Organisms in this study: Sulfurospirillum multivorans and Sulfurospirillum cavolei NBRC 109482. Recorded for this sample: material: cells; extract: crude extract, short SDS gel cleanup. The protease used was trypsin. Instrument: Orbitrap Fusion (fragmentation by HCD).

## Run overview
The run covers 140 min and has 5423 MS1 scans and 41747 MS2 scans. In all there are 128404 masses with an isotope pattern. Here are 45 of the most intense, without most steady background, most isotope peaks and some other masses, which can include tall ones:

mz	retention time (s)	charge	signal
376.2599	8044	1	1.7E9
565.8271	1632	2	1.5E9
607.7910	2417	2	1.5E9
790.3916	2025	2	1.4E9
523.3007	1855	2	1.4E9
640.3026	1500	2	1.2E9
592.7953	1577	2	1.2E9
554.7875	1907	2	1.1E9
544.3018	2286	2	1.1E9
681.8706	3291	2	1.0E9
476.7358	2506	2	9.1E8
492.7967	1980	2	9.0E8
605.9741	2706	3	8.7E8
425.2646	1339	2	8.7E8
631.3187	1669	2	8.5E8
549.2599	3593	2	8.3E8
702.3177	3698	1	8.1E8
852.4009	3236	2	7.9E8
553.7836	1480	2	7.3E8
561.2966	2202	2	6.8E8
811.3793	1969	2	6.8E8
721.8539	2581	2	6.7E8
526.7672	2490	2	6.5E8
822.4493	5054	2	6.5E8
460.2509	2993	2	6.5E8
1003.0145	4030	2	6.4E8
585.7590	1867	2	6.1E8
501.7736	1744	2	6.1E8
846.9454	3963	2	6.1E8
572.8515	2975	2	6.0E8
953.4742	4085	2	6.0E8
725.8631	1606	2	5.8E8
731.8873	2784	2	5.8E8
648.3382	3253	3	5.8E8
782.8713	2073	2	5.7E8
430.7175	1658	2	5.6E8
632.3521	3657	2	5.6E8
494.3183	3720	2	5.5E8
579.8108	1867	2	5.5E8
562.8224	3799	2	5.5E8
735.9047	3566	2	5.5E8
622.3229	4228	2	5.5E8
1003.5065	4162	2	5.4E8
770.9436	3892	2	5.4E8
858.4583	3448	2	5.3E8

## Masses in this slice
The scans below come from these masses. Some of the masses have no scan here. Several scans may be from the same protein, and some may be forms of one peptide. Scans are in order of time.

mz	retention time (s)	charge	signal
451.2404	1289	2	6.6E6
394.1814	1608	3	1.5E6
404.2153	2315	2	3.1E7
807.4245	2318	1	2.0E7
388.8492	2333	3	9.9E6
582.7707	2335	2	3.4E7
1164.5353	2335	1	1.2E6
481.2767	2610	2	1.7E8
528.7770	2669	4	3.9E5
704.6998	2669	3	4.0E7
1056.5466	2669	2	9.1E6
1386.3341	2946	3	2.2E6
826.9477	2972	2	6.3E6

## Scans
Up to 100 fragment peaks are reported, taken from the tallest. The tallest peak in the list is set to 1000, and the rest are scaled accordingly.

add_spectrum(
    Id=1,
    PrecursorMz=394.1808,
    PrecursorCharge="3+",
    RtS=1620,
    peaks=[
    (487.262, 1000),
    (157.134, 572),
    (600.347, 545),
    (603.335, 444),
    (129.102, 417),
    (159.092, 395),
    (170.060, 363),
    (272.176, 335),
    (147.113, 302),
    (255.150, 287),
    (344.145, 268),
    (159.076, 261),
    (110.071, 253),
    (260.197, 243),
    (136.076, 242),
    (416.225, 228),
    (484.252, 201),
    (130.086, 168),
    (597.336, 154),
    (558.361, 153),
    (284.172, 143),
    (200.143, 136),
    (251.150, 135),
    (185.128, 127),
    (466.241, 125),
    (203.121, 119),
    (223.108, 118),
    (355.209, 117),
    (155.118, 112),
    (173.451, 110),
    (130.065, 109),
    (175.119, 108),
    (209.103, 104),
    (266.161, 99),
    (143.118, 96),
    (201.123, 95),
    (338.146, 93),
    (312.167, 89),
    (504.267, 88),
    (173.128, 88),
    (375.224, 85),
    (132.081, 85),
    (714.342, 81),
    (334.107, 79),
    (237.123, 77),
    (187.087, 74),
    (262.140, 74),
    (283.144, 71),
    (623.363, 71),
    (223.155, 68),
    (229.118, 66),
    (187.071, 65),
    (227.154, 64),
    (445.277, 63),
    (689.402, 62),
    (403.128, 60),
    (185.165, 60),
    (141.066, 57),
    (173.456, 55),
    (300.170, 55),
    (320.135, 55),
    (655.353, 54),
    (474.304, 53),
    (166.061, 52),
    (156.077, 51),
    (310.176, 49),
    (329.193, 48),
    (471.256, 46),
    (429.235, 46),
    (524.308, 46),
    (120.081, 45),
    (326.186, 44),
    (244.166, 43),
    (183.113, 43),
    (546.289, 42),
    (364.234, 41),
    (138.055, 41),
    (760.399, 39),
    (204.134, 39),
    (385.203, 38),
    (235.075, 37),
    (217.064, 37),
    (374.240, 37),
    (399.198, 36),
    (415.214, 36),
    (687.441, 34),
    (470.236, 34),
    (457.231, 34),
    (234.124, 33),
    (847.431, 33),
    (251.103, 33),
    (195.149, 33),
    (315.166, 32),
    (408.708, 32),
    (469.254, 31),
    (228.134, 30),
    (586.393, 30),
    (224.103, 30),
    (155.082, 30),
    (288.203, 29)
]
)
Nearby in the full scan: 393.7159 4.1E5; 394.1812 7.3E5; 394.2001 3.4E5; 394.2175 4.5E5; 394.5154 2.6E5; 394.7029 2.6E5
Call: DAM[+15.9949]SYIEAHK - 0.99
Source protein: Acyl carrier protein (acpP, A0AA86AQ08)
Explained peaks: y1-H2O (129.102), y1 (147.113), a2 (159.076), imm(H) (110.071), imm(Y) (136.076), y4 (484.252), y1-NH3 (130.086), y5 (597.336), y2 (284.172), y4-H2O (466.241), y3 (355.209), y2-H2O (266.161), b3 (334.107), b2 (187.071), b4-H2O (403.128), y6 (760.399), y7-H2O(2+) (415.214), y7 (847.431)
Probable second peptide in the scan: WLASGPR, charge 2, m/z 393.72; its peaks: y1 (175.119), b2 (300.170), y3 (329.193), y4 (416.225), y5 (487.262), y6 (600.347)

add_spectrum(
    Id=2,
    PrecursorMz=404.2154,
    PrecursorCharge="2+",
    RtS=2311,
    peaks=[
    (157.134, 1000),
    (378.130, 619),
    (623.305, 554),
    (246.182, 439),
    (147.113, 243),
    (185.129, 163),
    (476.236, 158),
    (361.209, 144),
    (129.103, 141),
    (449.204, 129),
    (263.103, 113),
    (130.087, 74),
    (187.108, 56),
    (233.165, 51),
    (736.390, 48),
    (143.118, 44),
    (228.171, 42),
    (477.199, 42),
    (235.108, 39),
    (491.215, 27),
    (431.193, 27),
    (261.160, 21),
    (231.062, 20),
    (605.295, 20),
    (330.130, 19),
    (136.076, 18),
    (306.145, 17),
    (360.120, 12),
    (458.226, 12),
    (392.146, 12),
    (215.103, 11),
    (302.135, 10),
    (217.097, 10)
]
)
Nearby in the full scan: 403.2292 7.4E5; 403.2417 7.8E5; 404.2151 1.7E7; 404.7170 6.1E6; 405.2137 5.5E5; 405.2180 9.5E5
Call: ALFDDVK - 0.99
Source protein: Acyl carrier protein (acpP, A0AA86AQ08)
Explained peaks: a2 (157.134), FDD internal (378.130), y5 (623.305), y2 (246.182), y1 (147.113), b2 (185.129), y4 (476.236), y3 (361.209), y1-H2O (129.103), FD internal (263.103), y1-NH3 (130.087), DV-CO internal (187.108), LF-CO internal (233.165), y6 (736.390), y2-H2O (228.171), FDDV internal (477.199), FD-CO internal (235.108), LFDD internal (491.215), LF internal (261.160), DD internal (231.062), y5-H2O (605.295), DDV internal (330.130), y4-H2O (458.226), DV internal (215.103)

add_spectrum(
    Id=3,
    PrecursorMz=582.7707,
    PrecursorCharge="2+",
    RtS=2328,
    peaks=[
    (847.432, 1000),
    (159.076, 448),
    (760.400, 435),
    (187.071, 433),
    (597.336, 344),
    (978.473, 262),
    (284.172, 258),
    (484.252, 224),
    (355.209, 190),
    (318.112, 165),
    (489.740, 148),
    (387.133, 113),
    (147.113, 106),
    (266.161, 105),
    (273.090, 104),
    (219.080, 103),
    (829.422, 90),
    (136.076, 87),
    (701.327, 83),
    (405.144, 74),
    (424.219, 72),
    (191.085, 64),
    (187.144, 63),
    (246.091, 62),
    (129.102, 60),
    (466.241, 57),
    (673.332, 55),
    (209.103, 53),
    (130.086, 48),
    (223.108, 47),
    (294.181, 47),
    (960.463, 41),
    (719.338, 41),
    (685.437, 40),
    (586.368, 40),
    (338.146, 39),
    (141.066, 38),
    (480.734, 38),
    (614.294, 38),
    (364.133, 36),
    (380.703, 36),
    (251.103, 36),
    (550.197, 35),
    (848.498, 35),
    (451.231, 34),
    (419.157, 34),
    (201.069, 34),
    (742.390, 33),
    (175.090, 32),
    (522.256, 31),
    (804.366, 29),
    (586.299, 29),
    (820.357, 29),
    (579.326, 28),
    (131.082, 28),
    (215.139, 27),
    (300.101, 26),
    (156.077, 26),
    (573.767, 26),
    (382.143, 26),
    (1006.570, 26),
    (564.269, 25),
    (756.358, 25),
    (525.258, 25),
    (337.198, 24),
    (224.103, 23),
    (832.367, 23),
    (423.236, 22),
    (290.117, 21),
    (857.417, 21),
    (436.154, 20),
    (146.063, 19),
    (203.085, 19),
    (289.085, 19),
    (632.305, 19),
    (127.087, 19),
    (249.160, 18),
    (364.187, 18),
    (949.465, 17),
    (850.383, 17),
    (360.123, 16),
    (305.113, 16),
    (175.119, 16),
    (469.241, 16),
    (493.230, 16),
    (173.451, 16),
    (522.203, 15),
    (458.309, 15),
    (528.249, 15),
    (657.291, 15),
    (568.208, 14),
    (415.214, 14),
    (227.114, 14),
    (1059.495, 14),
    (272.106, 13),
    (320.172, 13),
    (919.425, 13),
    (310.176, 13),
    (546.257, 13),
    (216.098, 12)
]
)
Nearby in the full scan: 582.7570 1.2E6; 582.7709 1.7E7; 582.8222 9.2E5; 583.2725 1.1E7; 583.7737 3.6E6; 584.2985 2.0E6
Compared with scan 1, this peptide measures about 15.99 Da lighter. Shared peaks include scan 1's b2, y1, y2, y3, y4, y5, y6 and y7. Moved by the same mass: that scan's b3 to 318.112.
Call: DAMSYIEAHK - 0.99
Source protein: Acyl carrier protein (acpP, A0AA86AQ08)
Explained peaks: y7 (847.432), a2 (159.076), y6 (760.400), b2 (187.071), y5 (597.336), y8 (978.473), y2 (284.172), y4 (484.252), y3 (355.209), b3 (318.112), y8(2+) (489.740), b4-H2O (387.133), y1 (147.113), y2-H2O (266.161), MS internal (219.080), y7-H2O (829.422), imm(Y) (136.076), b4 (405.144), y7(2+) (424.219), MS-CO internal (191.085), y1-H2O (129.102), y4-H2O (466.241), AH internal (209.103), y1-NH3 (130.086), SY-CO internal (223.108), y8-H2O (960.463), EAH internal (338.146), y8-H2O(2+) (480.734), MSY-H2O internal (364.133), y6(2+) (380.703), SY internal (251.103), b5-H2O (550.197), IEAH internal (451.231), MS-H2O internal (201.069), y6-H2O (742.390), AM-CO internal (175.090), y5-H2O (579.326), b3-H2O (300.101), precursor-H2O(2+) (573.767), MSY internal (382.143), y9(2+) (525.258), y3-H2O (337.198), a3 (290.117), AM internal (203.085), SYI internal (364.187), SYIE internal (493.230), b5 (568.208), y7-H2O(2+) (415.214)

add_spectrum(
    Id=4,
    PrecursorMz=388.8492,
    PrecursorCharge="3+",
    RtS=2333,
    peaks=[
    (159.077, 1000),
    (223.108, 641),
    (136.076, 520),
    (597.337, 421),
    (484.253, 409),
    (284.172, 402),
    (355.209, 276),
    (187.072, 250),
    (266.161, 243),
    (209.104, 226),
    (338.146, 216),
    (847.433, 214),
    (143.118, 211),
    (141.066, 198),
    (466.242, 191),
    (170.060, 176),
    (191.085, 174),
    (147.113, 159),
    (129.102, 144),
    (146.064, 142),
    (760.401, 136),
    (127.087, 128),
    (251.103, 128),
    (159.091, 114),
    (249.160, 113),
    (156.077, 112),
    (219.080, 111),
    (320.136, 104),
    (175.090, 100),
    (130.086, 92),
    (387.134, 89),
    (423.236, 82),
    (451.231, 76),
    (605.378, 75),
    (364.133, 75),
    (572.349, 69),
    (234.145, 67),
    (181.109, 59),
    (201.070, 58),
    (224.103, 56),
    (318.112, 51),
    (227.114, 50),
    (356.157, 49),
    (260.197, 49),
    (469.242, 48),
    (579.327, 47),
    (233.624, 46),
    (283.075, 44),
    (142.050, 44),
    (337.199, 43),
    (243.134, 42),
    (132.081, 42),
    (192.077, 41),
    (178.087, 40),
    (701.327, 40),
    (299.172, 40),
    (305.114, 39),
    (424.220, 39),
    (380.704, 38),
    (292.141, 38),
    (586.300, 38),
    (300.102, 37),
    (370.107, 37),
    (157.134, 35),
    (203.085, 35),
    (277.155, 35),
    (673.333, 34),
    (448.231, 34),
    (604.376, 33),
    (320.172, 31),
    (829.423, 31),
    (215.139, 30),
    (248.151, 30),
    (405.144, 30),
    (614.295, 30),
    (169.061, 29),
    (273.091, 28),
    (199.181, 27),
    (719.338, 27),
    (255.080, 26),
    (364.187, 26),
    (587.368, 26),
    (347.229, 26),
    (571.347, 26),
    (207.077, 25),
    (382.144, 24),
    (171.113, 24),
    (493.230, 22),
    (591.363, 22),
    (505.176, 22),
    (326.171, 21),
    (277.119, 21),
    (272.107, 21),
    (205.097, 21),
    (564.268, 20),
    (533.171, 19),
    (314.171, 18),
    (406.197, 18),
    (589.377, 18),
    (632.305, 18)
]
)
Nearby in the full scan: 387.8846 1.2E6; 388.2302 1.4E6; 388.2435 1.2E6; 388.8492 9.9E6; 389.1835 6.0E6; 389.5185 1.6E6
Same neutral mass as scan 3, in a different charge state and at about the same time. Recurring here: that scan's y2, y3, y4, y5, y6, y6(2+), y7 and y7(2+).
Call: DAMSYIEAHK - 0.99
Source protein: Acyl carrier protein (acpP, A0AA86AQ08)
Explained peaks: a2 (159.077), SY-CO internal (223.108), imm(Y) (136.076), y5 (597.337), y4 (484.253), y2 (284.172), y3 (355.209), b2 (187.072), y2-H2O (266.161), AH internal (209.104), EAH internal (338.146), y7 (847.433), y4-H2O (466.242), MS-CO internal (191.085), y1 (147.113), y1-H2O (129.102), y6 (760.401), SY internal (251.103), YI-CO internal (249.160), MS internal (219.080), EAH-H2O internal (320.136), AM-CO internal (175.090), y1-NH3 (130.086), b4-H2O (387.134), IEAH internal (451.231), MSY-H2O internal (364.133), AH-CO internal (181.109), MS-H2O internal (201.070), b3 (318.112), y5-H2O (579.327), y4-H2O(2+) (233.624), y3-H2O (337.199), IE internal (243.134), y5(2+) (299.172), y7(2+) (424.220), y6(2+) (380.704), b3-H2O (300.102), AM internal (203.085), YI internal (277.155), y7-H2O (829.423), IE-CO internal (215.139), b4 (405.144), b2-H2O (169.061), SYI internal (364.187), MSY internal (382.144), SYIE internal (493.230), IEA internal (314.171), YIE internal (406.197)

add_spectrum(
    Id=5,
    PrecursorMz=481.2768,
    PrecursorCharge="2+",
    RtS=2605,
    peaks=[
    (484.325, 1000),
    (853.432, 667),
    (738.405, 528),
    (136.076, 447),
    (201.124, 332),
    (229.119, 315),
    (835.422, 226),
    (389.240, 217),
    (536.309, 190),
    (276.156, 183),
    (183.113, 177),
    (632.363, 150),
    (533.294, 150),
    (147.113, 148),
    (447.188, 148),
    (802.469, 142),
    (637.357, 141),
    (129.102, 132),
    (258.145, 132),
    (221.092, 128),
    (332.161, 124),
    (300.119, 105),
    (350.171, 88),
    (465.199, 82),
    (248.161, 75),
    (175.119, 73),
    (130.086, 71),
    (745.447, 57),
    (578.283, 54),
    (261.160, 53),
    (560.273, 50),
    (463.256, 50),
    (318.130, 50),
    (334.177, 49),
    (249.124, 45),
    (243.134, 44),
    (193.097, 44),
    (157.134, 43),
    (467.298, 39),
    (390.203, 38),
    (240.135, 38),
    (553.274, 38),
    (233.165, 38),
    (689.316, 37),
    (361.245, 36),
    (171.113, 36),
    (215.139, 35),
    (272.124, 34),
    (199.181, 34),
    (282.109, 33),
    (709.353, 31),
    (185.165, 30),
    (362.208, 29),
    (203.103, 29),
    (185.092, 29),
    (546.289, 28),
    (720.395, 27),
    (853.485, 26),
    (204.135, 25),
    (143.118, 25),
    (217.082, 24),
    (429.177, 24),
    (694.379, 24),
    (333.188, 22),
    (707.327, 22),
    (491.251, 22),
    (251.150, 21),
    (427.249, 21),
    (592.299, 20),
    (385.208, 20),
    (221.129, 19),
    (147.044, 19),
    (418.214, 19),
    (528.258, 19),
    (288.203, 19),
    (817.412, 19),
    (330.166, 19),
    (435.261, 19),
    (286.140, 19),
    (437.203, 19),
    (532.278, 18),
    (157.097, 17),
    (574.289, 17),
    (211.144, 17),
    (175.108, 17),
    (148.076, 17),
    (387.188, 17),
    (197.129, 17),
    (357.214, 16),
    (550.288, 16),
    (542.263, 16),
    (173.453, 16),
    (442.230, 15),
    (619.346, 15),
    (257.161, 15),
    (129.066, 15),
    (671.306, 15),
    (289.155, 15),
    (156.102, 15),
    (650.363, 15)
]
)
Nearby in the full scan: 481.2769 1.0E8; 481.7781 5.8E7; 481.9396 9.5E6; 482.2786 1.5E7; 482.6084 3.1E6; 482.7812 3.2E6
Call: no reliable match

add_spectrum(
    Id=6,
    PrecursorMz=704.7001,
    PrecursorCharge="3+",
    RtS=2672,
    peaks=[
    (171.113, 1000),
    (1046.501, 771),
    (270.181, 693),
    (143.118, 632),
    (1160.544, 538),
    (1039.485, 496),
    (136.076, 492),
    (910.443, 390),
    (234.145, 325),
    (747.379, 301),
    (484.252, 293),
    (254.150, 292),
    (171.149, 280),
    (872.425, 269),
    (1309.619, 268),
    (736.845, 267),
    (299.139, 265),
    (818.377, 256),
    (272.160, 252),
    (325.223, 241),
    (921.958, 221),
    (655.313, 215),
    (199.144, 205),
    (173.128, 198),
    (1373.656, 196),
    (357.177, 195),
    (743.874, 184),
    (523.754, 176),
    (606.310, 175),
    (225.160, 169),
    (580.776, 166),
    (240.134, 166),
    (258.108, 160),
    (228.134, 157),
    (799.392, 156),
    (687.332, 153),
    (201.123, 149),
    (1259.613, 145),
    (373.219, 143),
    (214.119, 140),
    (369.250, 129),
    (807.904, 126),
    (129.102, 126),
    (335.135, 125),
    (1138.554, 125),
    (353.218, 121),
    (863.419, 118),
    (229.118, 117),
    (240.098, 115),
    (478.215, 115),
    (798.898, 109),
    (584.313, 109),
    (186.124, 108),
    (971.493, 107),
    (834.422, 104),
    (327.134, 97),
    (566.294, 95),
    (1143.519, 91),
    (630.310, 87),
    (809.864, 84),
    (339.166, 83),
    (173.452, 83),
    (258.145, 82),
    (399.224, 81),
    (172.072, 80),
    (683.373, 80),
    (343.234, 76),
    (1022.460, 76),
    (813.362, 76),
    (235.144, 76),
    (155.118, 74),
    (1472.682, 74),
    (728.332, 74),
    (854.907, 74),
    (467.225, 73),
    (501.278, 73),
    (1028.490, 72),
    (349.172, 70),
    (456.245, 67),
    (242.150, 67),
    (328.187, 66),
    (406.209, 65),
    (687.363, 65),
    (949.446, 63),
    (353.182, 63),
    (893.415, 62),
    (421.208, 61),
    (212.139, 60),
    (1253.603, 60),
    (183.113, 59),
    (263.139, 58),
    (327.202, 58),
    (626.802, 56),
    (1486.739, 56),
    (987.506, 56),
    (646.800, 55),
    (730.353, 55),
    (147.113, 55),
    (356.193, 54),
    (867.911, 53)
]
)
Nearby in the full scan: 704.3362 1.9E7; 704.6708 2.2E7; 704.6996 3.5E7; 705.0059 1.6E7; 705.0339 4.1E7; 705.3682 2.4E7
Call: AVVVEQLNVNPDEVKEDSK - 0.99
Source protein: Acyl carrier protein (acpP, A0AA86AQ08)
Explained peaks: b2 (171.113), y9 (1046.501), b3 (270.181), a2 (143.118), y10 (1160.544), y2 (234.145), VV-CO internal (171.149), y15(2+) (872.425), y16(2+) (921.958), VV internal (199.144), y12 (1373.656), VEQ internal (357.177), y13(2+) (743.874), y9(2+) (523.754), y5 (606.310), y10(2+) (580.776), KE-H2O internal (240.134), EQ internal (258.108), LN internal (228.134), y14-NH3(2+) (799.392), y12(2+) (687.332), VE-CO internal (201.123), y11 (1259.613), NV internal (214.119), b4 (369.250), y14(2+) (807.904), y1-H2O (129.102), y15-H2O(2+) (863.419), VE internal (229.118), EQ-H2O internal (240.098), y4 (478.215), y14-H2O(2+) (798.898), NV-CO internal (186.124), y17(2+) (971.493), y7 (834.422), y10-NH3 (1143.519), y11(2+) (630.310), VEQ-H2O internal (339.166), KE internal (258.145), y9-H2O (1028.490), y3 (349.172), VVEQ internal (456.245), QL internal (242.150), VVE internal (328.187), y6-H2O (687.363), y8 (949.446), LNV internal (327.202), y13 (1486.739), y1 (147.113), QLN internal (356.193)

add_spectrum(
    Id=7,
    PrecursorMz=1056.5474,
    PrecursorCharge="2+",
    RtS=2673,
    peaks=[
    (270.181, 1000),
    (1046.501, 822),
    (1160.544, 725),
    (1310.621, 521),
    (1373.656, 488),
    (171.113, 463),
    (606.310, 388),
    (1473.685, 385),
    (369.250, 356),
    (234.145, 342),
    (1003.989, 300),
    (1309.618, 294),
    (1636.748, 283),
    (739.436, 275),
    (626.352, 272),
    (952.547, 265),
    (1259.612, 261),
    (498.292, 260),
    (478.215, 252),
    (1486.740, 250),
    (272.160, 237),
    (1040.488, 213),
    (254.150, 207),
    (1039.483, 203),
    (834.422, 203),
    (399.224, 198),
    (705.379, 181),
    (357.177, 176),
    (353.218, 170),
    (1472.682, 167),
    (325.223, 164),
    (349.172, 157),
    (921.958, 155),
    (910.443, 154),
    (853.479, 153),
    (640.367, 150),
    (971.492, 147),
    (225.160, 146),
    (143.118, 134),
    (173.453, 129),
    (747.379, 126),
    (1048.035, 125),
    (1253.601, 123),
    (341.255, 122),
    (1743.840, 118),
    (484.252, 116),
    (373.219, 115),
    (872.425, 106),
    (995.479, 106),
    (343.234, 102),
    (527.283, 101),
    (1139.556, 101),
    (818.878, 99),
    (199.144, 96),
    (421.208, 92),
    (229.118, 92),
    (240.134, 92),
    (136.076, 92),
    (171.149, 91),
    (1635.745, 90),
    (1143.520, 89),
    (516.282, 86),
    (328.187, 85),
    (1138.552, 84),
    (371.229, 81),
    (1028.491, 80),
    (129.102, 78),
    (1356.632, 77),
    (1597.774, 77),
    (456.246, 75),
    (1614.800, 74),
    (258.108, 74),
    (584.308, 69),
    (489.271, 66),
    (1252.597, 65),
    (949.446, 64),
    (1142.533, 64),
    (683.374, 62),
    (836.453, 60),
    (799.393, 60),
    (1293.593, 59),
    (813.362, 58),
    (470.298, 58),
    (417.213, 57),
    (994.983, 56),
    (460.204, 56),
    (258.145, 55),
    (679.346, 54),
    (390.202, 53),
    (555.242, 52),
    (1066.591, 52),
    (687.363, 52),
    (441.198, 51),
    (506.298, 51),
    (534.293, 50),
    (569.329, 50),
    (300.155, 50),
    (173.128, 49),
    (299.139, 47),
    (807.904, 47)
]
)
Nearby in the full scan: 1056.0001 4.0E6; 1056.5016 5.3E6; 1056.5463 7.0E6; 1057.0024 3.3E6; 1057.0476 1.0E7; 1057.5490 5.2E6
Same neutral mass as scan 6, in a different charge state and at about the same time. Shared peaks include that scan's y10, y11, y12, y13, y14(2+), y15(2+), y16(2+) and y17(2+).
Call: AVVVEQLNVNPDEVKEDSK - 0.99
Source protein: Acyl carrier protein (acpP, A0AA86AQ08)
Explained peaks: b3 (270.181), y9 (1046.501), y10 (1160.544), y12 (1373.656), b2 (171.113), y5 (606.310), b4 (369.250), y2 (234.145), b7 (739.436), b6 (626.352), b9 (952.547), y11 (1259.612), b5 (498.292), y4 (478.215), y13 (1486.740), y7 (834.422), y6 (705.379), VEQ internal (357.177), y3 (349.172), y16(2+) (921.958), b8 (853.479), y17(2+) (971.492), a2 (143.118), precursor-NH3(2+) (1048.035), a4 (341.255), y15 (1743.840), y15(2+) (872.425), VV internal (199.144), VE internal (229.118), KE-H2O internal (240.134), VV-CO internal (171.149), y10-NH3 (1143.520), VVE internal (328.187), y9-H2O (1028.491), y1-H2O (129.102), y12-NH3 (1356.632), y14-NH3 (1597.774), VVEQ internal (456.246), y14 (1614.800), EQ internal (258.108), y8 (949.446), y10-H2O (1142.533), b8-NH3 (836.453), y14-NH3(2+) (799.393), a5 (470.298), y4-H2O (460.204), KE internal (258.145), b10 (1066.591), y6-H2O (687.363), PDEV internal (441.198), y14(2+) (807.904)

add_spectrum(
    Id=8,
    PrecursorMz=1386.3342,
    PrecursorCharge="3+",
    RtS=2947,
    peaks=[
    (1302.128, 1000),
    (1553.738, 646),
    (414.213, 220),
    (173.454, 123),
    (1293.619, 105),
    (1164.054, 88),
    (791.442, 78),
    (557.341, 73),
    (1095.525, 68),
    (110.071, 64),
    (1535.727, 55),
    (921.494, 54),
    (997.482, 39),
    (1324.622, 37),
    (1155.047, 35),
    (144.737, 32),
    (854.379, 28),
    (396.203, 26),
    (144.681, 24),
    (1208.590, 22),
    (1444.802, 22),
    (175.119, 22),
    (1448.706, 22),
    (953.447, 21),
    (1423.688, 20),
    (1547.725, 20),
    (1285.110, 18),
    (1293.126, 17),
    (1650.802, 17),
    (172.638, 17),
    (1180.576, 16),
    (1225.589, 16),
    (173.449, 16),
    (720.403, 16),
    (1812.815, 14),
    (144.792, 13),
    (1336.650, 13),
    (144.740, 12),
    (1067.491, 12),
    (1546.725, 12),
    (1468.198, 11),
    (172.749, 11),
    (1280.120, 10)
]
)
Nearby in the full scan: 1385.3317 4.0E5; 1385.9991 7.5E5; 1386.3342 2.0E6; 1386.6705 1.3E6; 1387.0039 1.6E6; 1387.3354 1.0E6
Call: unassigned

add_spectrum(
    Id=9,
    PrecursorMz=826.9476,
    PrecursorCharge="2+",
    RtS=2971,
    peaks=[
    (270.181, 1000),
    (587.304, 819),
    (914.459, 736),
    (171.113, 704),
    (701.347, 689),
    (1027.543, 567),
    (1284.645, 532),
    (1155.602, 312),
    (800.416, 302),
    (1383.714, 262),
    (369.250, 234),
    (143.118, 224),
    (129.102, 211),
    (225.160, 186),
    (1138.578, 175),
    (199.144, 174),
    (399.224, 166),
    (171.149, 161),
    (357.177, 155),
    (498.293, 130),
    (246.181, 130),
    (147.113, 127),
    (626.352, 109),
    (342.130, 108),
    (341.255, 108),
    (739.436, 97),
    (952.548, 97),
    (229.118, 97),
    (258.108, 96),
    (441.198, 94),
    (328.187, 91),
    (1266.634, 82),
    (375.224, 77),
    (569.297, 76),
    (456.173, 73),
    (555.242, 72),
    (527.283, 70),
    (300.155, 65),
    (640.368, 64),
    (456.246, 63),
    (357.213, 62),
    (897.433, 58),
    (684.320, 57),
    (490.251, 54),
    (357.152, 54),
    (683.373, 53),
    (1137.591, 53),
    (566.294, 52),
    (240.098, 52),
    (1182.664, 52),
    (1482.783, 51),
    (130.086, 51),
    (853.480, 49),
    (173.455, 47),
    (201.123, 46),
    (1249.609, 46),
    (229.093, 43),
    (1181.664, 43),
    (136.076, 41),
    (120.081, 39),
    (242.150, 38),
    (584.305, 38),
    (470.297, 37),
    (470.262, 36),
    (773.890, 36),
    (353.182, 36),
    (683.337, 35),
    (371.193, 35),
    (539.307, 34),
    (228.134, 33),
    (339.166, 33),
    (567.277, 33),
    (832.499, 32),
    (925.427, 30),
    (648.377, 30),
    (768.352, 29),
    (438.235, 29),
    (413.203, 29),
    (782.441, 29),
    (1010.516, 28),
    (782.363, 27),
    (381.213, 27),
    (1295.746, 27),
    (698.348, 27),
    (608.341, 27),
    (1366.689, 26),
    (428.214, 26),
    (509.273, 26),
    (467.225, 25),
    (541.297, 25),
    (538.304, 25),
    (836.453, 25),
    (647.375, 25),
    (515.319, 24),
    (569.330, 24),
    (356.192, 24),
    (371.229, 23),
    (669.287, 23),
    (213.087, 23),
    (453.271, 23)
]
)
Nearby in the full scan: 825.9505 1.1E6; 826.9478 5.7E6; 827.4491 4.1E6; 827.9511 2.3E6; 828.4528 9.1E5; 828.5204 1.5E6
Compared with scan 6, this peptide measures about 459.20 Da lighter. The peaks in common include that scan's b2, b3, b4 and y1. Moved by the same mass: that scan's y7 to 375.224 (y3 here), y8 to 490.251 (y4 here), y9 to 587.304 (y5 here), y10 to 701.347 (y6 here), y11 to 800.416 (y7 here).
Call: AVVVEQLNVNPDEVK - 0.99
Source protein: Acyl carrier protein (acpP, A0AA86AQ08)
Explained peaks: b3 (270.181), y5 (587.304), y8 (914.459), b2 (171.113), y6 (701.347), y9 (1027.543), y11 (1284.645), y10 (1155.602), y7 (800.416), y12 (1383.714), b4 (369.250), a2 (143.118), y1-H2O (129.102), y10-NH3 (1138.578), VV internal (199.144), VV-CO internal (171.149), VEQ internal (357.177), b5 (498.293), y2 (246.181), y1 (147.113), b6 (626.352), PDE internal (342.130), a4 (341.255), b7 (739.436), b9 (952.548), VE internal (229.118), EQ internal (258.108), PDEV internal (441.198), VVE internal (328.187), y11-H2O (1266.634), y3 (375.224), y5-H2O (569.297), NPDE internal (456.173), VVEQ internal (456.246), y3-H2O (357.213), y8-NH3 (897.433), y6-NH3 (684.320), y4 (490.251), y10-H2O (1137.591), EQ-H2O internal (240.098), y13 (1482.783), y1-NH3 (130.086), b8 (853.480), VE-CO internal (201.123), QL internal (242.150), a5 (470.297), VEQL internal (470.262), EQL-H2O internal (353.182), y6-H2O (683.337), EQL internal (371.193), LN internal (228.134), VEQ-H2O internal (339.166), y9-NH3 (1010.516), b6-H2O (608.341), y12-NH3 (1366.689), b8-NH3 (836.453), QLN internal (356.192), PD internal (213.087)

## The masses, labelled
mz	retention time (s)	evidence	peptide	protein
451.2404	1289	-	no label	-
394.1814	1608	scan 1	DAM[+15.9949]SYIEAHK	acpP
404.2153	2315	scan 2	ALFDDVK	acpP
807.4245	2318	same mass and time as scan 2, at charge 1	ALFDDVK	acpP
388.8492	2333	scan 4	DAMSYIEAHK	acpP
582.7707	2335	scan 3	DAMSYIEAHK	acpP
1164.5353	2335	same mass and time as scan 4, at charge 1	DAMSYIEAHK	acpP
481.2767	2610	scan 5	no label	-
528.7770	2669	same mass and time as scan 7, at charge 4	AVVVEQLNVNPDEVKEDSK	acpP
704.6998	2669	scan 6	AVVVEQLNVNPDEVKEDSK	acpP
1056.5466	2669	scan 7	AVVVEQLNVNPDEVKEDSK	acpP
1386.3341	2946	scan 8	no label	-
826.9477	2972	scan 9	AVVVEQLNVNPDEVK	acpP

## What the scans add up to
- Scans 1, 2, 3, 4, 6, 7 and 9: 4 peptides of Acyl carrier protein (acpP, A0AA86AQ08). These scans cover residues 2-27 and 67-76 of its 76 residues.